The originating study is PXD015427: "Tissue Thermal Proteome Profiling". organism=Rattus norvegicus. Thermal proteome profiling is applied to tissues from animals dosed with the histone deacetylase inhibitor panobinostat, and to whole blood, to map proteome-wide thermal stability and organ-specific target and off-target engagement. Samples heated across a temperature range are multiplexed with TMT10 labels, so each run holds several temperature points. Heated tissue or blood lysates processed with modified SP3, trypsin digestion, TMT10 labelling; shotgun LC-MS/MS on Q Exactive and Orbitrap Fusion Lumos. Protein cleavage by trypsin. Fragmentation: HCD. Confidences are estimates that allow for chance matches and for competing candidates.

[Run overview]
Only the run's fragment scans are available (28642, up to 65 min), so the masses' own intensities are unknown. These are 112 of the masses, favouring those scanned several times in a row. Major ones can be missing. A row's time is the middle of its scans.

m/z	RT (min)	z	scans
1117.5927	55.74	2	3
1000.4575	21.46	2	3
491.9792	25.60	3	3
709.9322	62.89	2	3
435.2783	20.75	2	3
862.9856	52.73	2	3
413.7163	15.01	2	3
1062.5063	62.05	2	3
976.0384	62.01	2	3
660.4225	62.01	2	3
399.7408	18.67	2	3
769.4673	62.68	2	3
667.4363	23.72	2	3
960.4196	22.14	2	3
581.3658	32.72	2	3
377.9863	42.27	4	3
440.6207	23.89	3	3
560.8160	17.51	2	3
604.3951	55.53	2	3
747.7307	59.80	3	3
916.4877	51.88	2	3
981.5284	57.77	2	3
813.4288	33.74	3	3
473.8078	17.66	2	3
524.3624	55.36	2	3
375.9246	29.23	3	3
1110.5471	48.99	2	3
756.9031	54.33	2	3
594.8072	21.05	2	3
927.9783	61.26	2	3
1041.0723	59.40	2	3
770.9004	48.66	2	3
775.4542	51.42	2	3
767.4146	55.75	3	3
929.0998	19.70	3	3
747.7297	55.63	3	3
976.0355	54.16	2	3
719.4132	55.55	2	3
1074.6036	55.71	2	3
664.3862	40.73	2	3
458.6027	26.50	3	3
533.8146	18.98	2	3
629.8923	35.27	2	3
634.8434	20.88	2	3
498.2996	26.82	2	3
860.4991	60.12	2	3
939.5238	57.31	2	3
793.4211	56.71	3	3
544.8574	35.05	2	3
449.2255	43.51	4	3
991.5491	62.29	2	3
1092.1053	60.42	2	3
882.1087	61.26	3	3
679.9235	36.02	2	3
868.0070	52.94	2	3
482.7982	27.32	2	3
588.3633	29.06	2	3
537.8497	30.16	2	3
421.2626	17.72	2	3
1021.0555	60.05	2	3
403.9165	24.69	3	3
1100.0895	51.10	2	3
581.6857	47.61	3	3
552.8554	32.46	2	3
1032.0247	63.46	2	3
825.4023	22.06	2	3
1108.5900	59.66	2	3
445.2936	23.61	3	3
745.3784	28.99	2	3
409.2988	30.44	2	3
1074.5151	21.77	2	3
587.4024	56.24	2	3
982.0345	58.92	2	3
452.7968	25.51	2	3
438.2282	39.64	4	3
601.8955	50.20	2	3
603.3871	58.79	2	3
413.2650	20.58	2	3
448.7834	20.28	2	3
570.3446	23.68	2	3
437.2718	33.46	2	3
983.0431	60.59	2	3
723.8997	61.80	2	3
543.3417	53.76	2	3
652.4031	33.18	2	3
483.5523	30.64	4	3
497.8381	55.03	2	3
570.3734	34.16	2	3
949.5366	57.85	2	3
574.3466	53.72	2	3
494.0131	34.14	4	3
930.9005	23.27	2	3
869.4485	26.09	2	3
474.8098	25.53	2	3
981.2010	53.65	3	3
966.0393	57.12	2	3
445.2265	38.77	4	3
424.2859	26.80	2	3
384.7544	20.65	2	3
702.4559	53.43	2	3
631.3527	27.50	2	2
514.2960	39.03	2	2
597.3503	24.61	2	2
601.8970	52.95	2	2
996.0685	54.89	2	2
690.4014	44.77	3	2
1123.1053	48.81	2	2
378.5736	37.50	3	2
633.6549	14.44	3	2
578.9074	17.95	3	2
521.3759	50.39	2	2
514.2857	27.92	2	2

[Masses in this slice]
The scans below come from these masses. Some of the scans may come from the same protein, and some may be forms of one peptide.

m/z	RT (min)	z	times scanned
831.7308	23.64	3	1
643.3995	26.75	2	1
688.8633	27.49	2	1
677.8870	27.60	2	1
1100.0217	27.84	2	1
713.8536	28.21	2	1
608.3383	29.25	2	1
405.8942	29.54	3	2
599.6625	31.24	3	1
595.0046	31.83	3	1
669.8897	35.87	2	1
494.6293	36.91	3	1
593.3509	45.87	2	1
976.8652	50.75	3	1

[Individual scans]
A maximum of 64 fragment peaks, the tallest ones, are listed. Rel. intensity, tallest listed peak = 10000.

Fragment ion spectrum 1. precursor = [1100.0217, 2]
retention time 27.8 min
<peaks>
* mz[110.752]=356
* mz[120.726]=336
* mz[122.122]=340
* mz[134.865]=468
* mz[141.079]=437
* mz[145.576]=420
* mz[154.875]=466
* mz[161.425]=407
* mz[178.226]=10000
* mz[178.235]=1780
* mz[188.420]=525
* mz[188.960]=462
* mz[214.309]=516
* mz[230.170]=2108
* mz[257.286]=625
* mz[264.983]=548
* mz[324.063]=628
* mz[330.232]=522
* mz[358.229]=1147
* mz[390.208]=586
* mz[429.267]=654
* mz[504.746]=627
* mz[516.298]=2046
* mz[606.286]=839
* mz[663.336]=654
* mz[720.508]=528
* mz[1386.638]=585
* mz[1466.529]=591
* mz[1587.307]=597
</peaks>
Peak assignments:
y3: 390.208
y5: 606.286
b1: 358.229
b2: 429.267
b3: 516.298
a1: 330.232
tag ion: 230.170
Candidate: (+229.16)-QASLQSENTEFESESQR - 90%
From: Melanoma inhibitory activity protein 2 (Mia2, A0A8I5ZSK4)

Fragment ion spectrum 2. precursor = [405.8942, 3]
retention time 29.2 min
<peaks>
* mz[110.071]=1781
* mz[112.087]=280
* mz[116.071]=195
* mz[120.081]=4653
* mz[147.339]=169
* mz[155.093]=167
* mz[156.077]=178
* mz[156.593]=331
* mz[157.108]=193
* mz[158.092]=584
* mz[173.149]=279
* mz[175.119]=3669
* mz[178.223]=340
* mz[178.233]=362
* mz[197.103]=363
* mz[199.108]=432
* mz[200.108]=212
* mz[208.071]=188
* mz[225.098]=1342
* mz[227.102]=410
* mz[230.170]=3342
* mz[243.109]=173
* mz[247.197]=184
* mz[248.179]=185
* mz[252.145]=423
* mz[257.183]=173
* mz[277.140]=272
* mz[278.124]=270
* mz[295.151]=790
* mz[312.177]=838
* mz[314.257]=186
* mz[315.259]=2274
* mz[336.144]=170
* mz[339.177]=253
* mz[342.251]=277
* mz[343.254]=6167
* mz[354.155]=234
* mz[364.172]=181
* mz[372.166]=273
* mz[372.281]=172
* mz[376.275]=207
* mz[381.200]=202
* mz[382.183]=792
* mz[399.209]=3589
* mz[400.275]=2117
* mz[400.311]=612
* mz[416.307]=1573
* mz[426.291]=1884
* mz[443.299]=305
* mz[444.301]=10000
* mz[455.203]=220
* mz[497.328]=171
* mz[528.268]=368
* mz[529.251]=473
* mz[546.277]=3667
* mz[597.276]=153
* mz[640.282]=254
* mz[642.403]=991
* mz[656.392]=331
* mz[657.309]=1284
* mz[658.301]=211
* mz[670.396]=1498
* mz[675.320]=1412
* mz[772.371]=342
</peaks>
Peak assignments:
y1: 175.119
y2: 312.177
y2(2+): 156.593
y3: 399.209
y3(2+): 200.108
y4: 546.277
y5: 675.320
y6: 772.371
b1: 343.254
b2: 444.301
b4: 670.396
y1-H2O: 157.108
y1-NH3: 158.092
y2-NH3: 295.151
y3-H2O: 381.200
y3-NH3: 382.183
y4-H2O: 528.268
y4-NH3: 529.251
y5-H2O: 657.309
b2-H2O: 426.291
a1: 315.259
a2: 416.307
a4: 642.403
SH-CO internal: 197.103
TP internal: 199.108
SH internal: 225.098
PE internal: 227.102
FSH-H2O internal: 354.155
FSH internal: 372.166
H immonium: 110.071
R-NH3 immonium: 112.087
F immonium: 120.081
tag ion: 230.170
Candidate: (+229.16)-LTPEFSHR - 99%
From: Glutathione S-transferase LANCL1 (Lancl1, Q9QX69)

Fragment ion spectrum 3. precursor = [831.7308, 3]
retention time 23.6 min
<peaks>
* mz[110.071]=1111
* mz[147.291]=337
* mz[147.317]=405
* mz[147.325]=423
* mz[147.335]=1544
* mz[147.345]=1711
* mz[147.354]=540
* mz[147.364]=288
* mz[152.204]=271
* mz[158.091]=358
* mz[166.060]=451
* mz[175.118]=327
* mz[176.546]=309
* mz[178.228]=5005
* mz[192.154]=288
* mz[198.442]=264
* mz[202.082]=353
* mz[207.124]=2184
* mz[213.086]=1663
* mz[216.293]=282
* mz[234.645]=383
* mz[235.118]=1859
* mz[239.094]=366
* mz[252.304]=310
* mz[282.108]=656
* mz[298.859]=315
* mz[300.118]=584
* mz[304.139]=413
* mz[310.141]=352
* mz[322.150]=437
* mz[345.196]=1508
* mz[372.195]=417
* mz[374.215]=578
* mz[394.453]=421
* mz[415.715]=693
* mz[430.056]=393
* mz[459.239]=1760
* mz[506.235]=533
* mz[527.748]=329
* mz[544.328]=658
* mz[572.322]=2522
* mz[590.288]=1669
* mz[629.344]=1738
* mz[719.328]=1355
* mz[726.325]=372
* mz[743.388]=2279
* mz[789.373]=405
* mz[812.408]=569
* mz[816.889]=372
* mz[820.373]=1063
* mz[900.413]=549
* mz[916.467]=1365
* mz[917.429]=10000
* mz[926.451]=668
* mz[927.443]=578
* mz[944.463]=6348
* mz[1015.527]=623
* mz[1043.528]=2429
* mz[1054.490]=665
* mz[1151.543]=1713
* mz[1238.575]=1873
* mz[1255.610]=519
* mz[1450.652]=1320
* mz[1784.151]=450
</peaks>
Peak assignments:
y1: 175.118
y4: 374.215
y6: 590.288
y7: 719.328
y8: 820.373
y9: 917.429
y10: 1054.490
y10(2+): 527.748
y11: 1151.543
y12: 1238.575
y14: 1450.652
b1: 345.196
b2: 459.239
b3: 572.322
b4: 629.344
b5: 743.388
b7: 944.463
b8: 1043.528
b10: 1255.610
y1-NH3: 158.091
b6-H2O: 812.408
b7-H2O: 926.451
b7-NH3: 927.443
a3: 544.328
a7: 916.467
NS internal: 202.082
PH-CO internal: 207.124
PD internal: 213.086
PH internal: 235.118
PDS-H2O internal: 282.108
PDS internal: 300.118
SPH-H2O internal: 304.139
SPH internal: 322.150
H immonium: 110.071
Candidate: (+229.16)-DNLGNSNVPDSPHPTESEAAGR - 99%
From: Melanoma inhibitory activity protein 2 (Mia2, A0A8I5ZSK4)

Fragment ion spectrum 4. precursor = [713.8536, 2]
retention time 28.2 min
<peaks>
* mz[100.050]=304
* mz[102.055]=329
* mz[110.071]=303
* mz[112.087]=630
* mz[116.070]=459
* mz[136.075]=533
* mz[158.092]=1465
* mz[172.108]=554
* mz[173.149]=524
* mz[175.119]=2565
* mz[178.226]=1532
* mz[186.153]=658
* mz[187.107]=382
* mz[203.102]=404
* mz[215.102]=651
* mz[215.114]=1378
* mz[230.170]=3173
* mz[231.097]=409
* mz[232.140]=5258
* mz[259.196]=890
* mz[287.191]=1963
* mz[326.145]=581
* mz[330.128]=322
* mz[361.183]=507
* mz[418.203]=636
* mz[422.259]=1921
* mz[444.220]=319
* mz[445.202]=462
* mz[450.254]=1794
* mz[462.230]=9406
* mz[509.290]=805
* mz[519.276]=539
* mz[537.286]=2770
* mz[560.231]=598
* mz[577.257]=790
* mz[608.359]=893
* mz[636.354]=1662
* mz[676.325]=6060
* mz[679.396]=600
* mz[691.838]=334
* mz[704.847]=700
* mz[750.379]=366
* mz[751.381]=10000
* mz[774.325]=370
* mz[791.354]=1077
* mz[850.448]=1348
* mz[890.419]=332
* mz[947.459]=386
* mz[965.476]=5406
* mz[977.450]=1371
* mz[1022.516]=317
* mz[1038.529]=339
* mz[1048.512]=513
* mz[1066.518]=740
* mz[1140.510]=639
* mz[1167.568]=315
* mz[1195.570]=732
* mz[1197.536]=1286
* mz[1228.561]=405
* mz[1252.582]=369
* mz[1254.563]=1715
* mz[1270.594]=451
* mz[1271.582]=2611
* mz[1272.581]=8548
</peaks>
Peak assignments:
y1: 175.119
y2: 232.140
y3: 361.183
y4: 462.230
y5: 577.257
y6: 676.325
y7: 791.354
y8: 890.419
y9: 977.450
y10: 1140.510
b1: 287.191
b2: 450.254
b3: 537.286
b4: 636.354
b5: 751.381
b6: 850.448
b7: 965.476
b8: 1066.518
b9: 1195.570
b10: 1252.582
y1-NH3: 158.092
y2-NH3: 215.114
y4-H2O: 444.220
y4-NH3: 445.202
y5-NH3: 560.231
y7-NH3: 774.325
b3-H2O: 519.276
b7-H2O: 947.459
b8-H2O: 1048.512
a1: 259.196
a2: 422.259
a3: 509.290
a4: 608.359
a8: 1038.529
a9: 1167.568
prec-H2O(2+): 704.847
SV internal: 187.107
TE-CO internal: 203.102
VD internal: 215.102
TE internal: 231.097
DVD internal: 330.128
E immonium: 102.055
R-NH3 immonium: 112.087
Y immonium: 136.075
tag ion: 230.170
Candidate: (+229.16)-GYSVDVDTEGR - 99%
From: Serine threonine kinase 31 (Stk31, A0A0G2JWJ2)

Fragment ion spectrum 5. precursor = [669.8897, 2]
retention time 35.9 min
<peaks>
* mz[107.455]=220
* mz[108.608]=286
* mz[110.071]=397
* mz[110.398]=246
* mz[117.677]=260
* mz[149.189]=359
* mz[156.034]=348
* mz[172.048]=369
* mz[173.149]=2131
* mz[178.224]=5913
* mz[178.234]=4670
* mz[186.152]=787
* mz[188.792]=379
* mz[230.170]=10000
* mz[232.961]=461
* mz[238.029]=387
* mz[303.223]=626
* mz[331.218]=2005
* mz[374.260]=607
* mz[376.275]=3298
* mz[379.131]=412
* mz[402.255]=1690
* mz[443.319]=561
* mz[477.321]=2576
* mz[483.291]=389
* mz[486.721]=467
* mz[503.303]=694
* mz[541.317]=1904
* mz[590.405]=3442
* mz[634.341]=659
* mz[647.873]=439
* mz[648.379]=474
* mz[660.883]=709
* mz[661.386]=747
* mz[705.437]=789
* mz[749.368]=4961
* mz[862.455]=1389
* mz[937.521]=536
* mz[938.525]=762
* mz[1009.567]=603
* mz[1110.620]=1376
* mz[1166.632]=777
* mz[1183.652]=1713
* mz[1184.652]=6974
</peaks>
Peak assignments:
y1: 376.275
y2: 477.321
y3: 590.405
y4: 705.437
y6: 937.521
b1: 331.218
b2: 402.255
b3: 503.303
b4: 634.341
b5: 749.368
b6: 862.455
a1: 303.223
a2: 374.260
prec-H2O(2+): 660.883
tag ion: 230.170
prec-H2O(2+)+i: 661.386
Candidate: (+229.16)-TATMDLTK(+229.16) - 99%
From: Serine threonine kinase 31 (Stk31, A0A0G2JWJ2)

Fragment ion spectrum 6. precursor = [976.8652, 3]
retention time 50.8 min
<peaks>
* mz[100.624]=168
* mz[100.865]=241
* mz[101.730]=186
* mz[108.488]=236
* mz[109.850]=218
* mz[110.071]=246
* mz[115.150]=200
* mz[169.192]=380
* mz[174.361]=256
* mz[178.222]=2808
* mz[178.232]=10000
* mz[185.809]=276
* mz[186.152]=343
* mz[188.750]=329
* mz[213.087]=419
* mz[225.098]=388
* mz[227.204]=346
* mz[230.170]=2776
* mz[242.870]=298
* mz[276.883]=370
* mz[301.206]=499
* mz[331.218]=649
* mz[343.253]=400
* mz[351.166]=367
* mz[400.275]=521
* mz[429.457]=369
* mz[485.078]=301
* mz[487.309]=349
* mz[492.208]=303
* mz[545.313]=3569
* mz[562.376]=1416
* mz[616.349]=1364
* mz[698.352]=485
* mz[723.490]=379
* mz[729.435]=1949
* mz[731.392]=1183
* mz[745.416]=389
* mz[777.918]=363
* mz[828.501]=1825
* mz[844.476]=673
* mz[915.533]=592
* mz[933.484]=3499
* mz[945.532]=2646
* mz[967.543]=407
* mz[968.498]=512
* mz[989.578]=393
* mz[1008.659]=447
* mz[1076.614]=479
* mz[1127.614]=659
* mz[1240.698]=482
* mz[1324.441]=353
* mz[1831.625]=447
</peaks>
Peak assignments:
y3: 562.376
y7: 989.578
y8: 1076.614
b1: 301.206
b2: 400.275
b3: 487.309
b4: 616.349
b5: 729.435
b6: 828.501
b7: 915.533
b9: 1127.614
b10: 1240.698
H immonium: 110.071
tag ion: 230.170
Candidate: (+229.16)-AVSELVSPDIIM(+15.99)QSHSENAISVK(+229.16) - 99%
From: protein-serine/threonine phosphatase (Ssh2, A0ABK0L091)

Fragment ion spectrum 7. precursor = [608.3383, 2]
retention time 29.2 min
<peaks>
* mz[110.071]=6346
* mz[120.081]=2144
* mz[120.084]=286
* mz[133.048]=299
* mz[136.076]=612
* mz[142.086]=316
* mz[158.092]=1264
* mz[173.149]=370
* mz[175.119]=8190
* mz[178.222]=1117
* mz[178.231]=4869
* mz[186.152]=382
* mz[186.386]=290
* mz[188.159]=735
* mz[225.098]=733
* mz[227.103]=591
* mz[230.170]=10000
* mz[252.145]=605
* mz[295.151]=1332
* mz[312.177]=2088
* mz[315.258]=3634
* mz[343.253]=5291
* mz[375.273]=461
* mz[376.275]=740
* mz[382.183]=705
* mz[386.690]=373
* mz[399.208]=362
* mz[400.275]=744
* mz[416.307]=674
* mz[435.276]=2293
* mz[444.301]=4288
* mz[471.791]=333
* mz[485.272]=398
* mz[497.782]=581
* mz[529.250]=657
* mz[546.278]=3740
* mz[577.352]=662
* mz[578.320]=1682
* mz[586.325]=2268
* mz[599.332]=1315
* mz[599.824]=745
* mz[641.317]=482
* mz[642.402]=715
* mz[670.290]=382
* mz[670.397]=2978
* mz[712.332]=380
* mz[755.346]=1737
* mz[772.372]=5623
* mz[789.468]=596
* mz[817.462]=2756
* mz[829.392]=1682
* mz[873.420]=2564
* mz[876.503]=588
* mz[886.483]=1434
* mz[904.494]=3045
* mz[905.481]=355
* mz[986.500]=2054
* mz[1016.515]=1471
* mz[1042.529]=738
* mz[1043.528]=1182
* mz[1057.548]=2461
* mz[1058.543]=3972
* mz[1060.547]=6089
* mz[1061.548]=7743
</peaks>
Same neutral mass as scan 2, at another charge and at about the same time. The peaks in common include that scan's b1, b2, b4, y1, y2, y3, y4 and y6.
Peak assignments:
y1: 175.119
y2: 312.177
y3: 399.208
y4: 546.278
y6: 772.372
y6(2+): 386.690
y7: 873.420
b1: 343.253
b2: 444.301
b4: 670.397
b5: 817.462
b6: 904.494
y1-NH3: 158.092
y2-NH3: 295.151
y3-NH3: 382.183
y4-NH3: 529.250
y6-NH3: 755.346
b6-H2O: 886.483
a1: 315.258
a2: 416.307
a4: 642.402
a5: 789.468
a6: 876.503
prec-H2O(2+): 599.332
prec-NH3(2+): 599.824
SH internal: 225.098
PE internal: 227.103
H immonium: 110.071
F immonium: 120.081
tag ion: 230.170
Candidate: (+229.16)-LTPEFSHR - 99%
From: Glutathione S-transferase LANCL1 (Lancl1, Q9QX69)

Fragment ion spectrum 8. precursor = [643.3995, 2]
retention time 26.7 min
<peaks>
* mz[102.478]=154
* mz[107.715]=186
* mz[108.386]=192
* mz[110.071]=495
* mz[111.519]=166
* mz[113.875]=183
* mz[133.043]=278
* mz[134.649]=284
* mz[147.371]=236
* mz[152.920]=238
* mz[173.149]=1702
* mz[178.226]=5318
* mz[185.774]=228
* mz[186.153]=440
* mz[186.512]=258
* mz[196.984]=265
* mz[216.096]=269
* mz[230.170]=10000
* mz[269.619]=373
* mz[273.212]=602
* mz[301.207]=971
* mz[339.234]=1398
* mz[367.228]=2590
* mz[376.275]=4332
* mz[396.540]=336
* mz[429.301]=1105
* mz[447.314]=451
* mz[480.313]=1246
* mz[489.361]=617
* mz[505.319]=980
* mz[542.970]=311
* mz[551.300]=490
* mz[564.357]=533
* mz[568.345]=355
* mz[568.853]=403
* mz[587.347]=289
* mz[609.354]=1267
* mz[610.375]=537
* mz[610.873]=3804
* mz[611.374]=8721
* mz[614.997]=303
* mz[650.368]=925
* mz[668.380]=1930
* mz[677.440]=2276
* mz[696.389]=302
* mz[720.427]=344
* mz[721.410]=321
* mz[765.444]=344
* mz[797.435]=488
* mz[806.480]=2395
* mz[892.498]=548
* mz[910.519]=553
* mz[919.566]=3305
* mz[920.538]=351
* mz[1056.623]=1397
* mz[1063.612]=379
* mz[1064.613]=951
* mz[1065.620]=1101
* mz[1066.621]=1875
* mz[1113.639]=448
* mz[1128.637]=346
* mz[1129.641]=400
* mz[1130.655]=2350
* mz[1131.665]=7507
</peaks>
Peak assignments:
y1: 376.275
y2: 489.361
y4: 677.440
y5: 806.480
y6: 919.566
b1: 367.228
b2: 480.313
b3: 609.354
b4: 696.389
b5: 797.435
b6: 910.519
a1: 339.234
H immonium: 110.071
tag ion: 230.170
Candidate: (+229.16)-HLESTLK(+229.16) - 90%
From: Serine threonine kinase 31 (Stk31, A0A0G2JWJ2)
Probable second peptide in the scan: (+229.16)-ASYVASTK(+229.16) (2+), giving b3 551.300, y3 564.357, b4 650.368, b5 721.410

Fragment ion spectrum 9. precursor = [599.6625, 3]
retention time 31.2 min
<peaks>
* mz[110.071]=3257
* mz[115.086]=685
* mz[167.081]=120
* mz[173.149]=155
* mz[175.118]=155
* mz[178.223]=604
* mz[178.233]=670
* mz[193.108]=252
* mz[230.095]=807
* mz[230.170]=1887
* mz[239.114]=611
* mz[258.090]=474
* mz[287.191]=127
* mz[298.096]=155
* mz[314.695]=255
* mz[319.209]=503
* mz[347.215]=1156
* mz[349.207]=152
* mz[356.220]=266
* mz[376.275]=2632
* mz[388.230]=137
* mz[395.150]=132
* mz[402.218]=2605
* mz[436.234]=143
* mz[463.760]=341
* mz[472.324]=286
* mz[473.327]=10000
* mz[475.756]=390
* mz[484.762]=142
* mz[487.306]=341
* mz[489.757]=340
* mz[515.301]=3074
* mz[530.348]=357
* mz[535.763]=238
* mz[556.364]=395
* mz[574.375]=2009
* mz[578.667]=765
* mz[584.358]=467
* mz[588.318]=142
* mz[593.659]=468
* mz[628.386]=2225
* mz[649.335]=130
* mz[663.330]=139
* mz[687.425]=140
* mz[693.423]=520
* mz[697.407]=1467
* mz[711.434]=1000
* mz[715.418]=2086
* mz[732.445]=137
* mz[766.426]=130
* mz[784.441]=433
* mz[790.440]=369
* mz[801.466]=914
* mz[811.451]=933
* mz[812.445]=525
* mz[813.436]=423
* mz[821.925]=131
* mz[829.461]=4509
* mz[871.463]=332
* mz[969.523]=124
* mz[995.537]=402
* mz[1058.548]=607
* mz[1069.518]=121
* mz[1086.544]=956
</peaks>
Peak assignments:
y1: 376.275
y2: 473.327
y3: 574.375
y4: 711.434
y4(2+): 356.220
y5: 871.463
y5(2+): 436.234
y6(2+): 484.762
b1: 287.191
b2: 402.218
b3: 515.301
b4: 628.386
b5: 715.418
b6: 829.461
b8: 1086.544
y3-H2O: 556.364
y4-H2O: 693.423
y4-H2O(2+): 347.215
y6-H2O(2+): 475.756
b5-H2O: 697.407
b6-H2O: 811.451
b8-NH3: 1069.518
a3: 487.306
a5: 687.425
a6: 801.466
a8: 1058.548
prec-H2O(3+): 593.659
PC(+57.02)-CO internal: 230.095
HT internal: 239.114
PC(+57.02) internal: 258.090
C(+57.02)H internal: 298.096
PC(+57.02)H internal: 395.150
H immonium: 110.071
tag ion: 230.170
Candidate: (+229.16)-GDILSNPC(+57.02)HTPK(+229.16) - 99%
From: protein-serine/threonine phosphatase (Ssh2, A0ABK0L091)

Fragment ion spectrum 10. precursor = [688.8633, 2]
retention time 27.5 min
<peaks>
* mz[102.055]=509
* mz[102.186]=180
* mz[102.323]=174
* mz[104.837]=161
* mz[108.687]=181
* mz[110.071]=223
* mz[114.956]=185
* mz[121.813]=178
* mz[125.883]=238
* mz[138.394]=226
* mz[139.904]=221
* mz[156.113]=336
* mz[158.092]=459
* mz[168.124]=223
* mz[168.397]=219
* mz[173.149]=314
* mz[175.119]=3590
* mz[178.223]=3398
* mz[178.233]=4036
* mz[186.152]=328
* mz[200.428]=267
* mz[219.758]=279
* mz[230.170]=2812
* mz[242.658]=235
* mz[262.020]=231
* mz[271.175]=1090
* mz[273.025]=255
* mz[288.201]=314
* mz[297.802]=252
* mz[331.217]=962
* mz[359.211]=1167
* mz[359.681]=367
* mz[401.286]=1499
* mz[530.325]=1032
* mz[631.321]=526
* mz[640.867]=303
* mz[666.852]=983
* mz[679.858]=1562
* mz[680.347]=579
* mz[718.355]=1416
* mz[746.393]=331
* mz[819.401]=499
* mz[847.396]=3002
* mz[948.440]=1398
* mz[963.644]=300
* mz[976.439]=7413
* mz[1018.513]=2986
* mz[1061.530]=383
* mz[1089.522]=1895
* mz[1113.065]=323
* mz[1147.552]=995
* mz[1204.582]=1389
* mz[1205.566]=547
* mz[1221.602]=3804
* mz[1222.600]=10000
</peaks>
Peak assignments:
y1: 175.119
y2: 288.201
y3: 401.286
y4: 530.325
y6: 746.393
y9: 1018.513
b1: 359.211
b4: 631.321
b5: 718.355
b6: 847.396
b7: 976.439
b8: 1089.522
y1-NH3: 158.092
y2-NH3: 271.175
a1: 331.217
a6: 819.401
a7: 948.440
a8: 1061.530
prec-H2O(2+): 679.858
prec-NH3(2+): 680.347
E immonium: 102.055
tag ion: 230.170
Candidate: (+229.16)-EGTNSEEILR - 99%
From: Serine threonine kinase 31 (Stk31, A0A0G2JWJ2)

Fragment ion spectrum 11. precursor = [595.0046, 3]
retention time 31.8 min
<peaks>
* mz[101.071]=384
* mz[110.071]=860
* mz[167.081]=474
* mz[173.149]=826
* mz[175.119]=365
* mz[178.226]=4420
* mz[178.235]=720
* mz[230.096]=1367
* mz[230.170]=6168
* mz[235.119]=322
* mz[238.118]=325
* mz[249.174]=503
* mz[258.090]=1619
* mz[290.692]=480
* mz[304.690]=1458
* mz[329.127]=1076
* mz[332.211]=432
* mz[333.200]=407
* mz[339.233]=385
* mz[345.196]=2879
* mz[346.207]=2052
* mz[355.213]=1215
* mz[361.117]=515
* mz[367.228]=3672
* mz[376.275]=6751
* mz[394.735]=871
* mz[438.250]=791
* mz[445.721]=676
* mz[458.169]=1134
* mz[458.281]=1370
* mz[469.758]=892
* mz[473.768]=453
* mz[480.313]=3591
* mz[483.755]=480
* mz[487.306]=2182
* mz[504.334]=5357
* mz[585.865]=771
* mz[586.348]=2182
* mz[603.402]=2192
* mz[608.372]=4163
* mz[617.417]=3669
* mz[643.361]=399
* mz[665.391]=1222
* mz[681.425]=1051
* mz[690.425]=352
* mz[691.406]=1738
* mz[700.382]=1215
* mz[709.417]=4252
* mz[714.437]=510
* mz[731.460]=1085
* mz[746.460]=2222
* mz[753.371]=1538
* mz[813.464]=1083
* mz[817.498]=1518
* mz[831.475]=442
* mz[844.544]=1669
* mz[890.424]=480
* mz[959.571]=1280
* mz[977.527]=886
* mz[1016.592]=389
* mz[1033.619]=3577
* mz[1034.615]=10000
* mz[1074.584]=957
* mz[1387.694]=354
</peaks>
Peak assignments:
y1: 376.275
y2: 504.334
y3: 617.417
y4: 746.460
y5: 817.498
y6: 977.527
y7: 1074.584
b1: 367.228
b2: 480.313
b3: 608.372
b3(2+): 304.690
b4: 709.417
b4(2+): 355.213
b6(2+): 483.755
y2-NH3: 487.306
y10-NH3(2+): 700.382
b4-H2O: 691.406
b4-H2O(2+): 346.207
b5-H2O(2+): 394.735
a1: 339.233
a4: 681.425
PC(+57.02)-CO internal: 230.096
PC(+57.02) internal: 258.090
PC(+57.02)A internal: 329.127
C(+57.02)AE internal: 361.117
PC(+57.02)AE internal: 458.169
Q immonium: 101.071
H immonium: 110.071
tag ion: 230.170
Candidate: (+229.16)-HLQTPC(+57.02)AELQK(+229.16) - 99%
From: Leucine rich repeat neuronal 4 (Lrrn4, F1LTX4)

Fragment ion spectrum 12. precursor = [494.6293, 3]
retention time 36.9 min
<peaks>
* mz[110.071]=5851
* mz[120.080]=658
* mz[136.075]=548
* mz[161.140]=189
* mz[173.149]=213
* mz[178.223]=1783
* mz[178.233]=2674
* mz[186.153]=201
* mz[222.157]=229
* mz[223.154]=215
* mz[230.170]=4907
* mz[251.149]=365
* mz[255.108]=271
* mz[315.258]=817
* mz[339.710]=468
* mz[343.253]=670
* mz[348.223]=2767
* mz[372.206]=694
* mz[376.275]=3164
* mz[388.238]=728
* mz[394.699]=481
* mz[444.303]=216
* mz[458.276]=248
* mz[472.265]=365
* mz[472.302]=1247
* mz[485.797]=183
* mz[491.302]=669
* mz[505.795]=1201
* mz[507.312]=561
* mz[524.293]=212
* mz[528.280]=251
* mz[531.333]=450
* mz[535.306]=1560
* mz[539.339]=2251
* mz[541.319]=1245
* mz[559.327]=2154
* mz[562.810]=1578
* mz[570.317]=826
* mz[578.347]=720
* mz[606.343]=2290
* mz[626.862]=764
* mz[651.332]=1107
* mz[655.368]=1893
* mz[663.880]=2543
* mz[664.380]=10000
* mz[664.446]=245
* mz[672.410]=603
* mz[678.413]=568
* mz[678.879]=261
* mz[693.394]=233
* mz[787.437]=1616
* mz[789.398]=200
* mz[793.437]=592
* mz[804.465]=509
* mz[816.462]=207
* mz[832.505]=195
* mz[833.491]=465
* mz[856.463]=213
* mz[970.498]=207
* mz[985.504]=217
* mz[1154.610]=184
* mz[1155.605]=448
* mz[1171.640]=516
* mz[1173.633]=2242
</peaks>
Peak assignments:
y1: 376.275
y2: 539.339
y3(2+): 348.223
y6(2+): 505.795
y7(2+): 570.317
b1: 343.253
b3: 559.327
b4: 672.410
b5: 787.437
y3-NH3: 678.413
y3-NH3(2+): 339.710
y4-NH3: 793.437
b3-H2O: 541.319
a1: 315.258
a2: 444.303
a3: 531.333
Y immonium: 136.075
tag ion: 230.170
Candidate: (+229.16)-IESLDRYK(+229.16) - 99%
From: Serine threonine kinase 31 (Stk31, A0A0G2JWJ2)

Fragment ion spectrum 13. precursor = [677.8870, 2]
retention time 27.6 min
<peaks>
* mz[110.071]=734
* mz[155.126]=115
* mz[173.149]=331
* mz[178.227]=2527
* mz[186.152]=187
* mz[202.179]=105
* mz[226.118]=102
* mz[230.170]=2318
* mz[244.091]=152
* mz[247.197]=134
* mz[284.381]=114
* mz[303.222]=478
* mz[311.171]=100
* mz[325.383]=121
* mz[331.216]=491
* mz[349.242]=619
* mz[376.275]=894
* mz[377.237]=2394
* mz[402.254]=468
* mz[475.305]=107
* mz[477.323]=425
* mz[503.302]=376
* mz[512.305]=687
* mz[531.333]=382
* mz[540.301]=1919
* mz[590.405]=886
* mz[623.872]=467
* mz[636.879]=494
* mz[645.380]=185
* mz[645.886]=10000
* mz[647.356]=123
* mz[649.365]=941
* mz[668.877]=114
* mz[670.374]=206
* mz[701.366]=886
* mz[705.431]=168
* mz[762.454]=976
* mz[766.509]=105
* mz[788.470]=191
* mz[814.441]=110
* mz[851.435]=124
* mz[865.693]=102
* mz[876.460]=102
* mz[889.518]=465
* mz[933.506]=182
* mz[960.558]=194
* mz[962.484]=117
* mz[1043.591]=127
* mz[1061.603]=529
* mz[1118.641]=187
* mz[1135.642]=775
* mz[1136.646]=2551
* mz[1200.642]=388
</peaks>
Compared with scan 5, this peptide measures about 15.99 Da heavier. Shared peaks include that scan's b1, b2, b3, y1, y2, y3 and y4.
Peak assignments:
y1: 376.275
y2: 477.323
y3: 590.405
y4: 705.431
b1: 331.216
b2: 402.254
b3: 503.302
y5-CH4SO: 788.470
y6-CH4SO: 889.518
y7-CH4SO: 960.558
b5-CH4SO: 701.366
a1: 303.222
a3: 475.305
prec-CH4SO(2+): 645.886
prec-H2O(2+): 668.877
tag ion: 230.170
Candidate: (+229.16)-TATM(+15.99)DLTK(+229.16) - 90%
From: Serine threonine kinase 31 (Stk31, A0A0G2JWJ2)

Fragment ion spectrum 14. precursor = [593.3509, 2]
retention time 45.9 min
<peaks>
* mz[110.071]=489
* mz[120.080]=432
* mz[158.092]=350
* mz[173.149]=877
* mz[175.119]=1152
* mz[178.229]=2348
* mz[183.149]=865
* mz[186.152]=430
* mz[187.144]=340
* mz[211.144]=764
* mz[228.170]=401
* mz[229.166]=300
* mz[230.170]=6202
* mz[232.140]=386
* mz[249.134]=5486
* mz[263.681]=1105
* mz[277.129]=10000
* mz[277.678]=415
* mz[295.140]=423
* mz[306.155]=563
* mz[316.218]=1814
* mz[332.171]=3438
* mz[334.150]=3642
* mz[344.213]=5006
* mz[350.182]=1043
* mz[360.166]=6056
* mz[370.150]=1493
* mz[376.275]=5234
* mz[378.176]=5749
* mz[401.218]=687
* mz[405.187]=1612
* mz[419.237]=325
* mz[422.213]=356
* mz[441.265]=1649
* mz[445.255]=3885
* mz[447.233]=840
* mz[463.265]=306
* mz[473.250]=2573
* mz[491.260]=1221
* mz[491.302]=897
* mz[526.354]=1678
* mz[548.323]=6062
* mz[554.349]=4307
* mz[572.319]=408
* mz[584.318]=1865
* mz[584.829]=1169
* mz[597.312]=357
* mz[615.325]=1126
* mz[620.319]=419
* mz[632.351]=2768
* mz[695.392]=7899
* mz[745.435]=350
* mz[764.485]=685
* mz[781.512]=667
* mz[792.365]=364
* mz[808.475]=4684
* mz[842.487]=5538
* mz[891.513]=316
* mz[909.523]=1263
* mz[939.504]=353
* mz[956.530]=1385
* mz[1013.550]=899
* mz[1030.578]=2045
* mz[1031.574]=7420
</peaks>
Peak assignments:
y1: 175.119
y2: 232.140
y3: 422.213
y5: 632.351
y6: 745.435
y7: 842.487
b1: 344.213
b2: 441.265
b3: 554.349
b5: 764.485
y1-NH3: 158.092
y3-NH3: 405.187
y5-NH3: 615.325
a1: 316.218
a3: 526.354
PLW(+3.99) internal: 401.218
tag ion: 230.170
Candidate: (+229.16)-NPIPLW(+3.99)GR - 90%
From: Serine threonine kinase 31 (Stk31, A0A0G2JWJ2)

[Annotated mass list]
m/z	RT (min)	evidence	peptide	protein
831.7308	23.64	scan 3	(+229.16)-DNLGNSNVPDSPHPTESEAAGR	Mia2
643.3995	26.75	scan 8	(+229.16)-HLESTLK(+229.16)	Stk31
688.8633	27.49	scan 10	(+229.16)-EGTNSEEILR	Stk31
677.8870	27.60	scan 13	(+229.16)-TATM(+15.99)DLTK(+229.16)	Stk31
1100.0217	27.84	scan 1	(+229.16)-QASLQSENTEFESESQR	Mia2
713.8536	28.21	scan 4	(+229.16)-GYSVDVDTEGR	Stk31
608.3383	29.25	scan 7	(+229.16)-LTPEFSHR	Lancl1
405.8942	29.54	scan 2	(+229.16)-LTPEFSHR	Lancl1
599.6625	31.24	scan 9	(+229.16)-GDILSNPC(+57.02)HTPK(+229.16)	Ssh2
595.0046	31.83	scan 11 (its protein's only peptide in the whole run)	(+229.16)-HLQTPC(+57.02)AELQK(+229.16)	Lrrn4 (rests on one peptide)
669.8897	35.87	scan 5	(+229.16)-TATMDLTK(+229.16)	Stk31
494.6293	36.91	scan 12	(+229.16)-IESLDRYK(+229.16)	Stk31
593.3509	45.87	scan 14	(+229.16)-NPIPLW(+3.99)GR	Stk31
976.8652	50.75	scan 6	(+229.16)-AVSELVSPDIIM(+15.99)QSHSENAISVK(+229.16)	Ssh2

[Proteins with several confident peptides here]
- Scans 1 and 3: 2 peptides of Melanoma inhibitory activity protein 2 (Mia2, A0A8I5ZSK4). These scans cover residues 965-981 and 1270-1291 of its 1405 residues.
- Scans 4, 5, 8, 10, 12, 13 and 14: 6 peptides of Serine threonine kinase 31 (Stk31, A0A0G2JWJ2). These scans cover residues 242-249, 347-361, 491-500, 763-773 and 1005-1012 of its 1022 residues.
- Scans 6 and 9: 2 peptides of protein-serine/threonine phosphatase (Ssh2, A0ABK0L091). These scans cover residues 755-777 and 797-808 of its 1450 residues.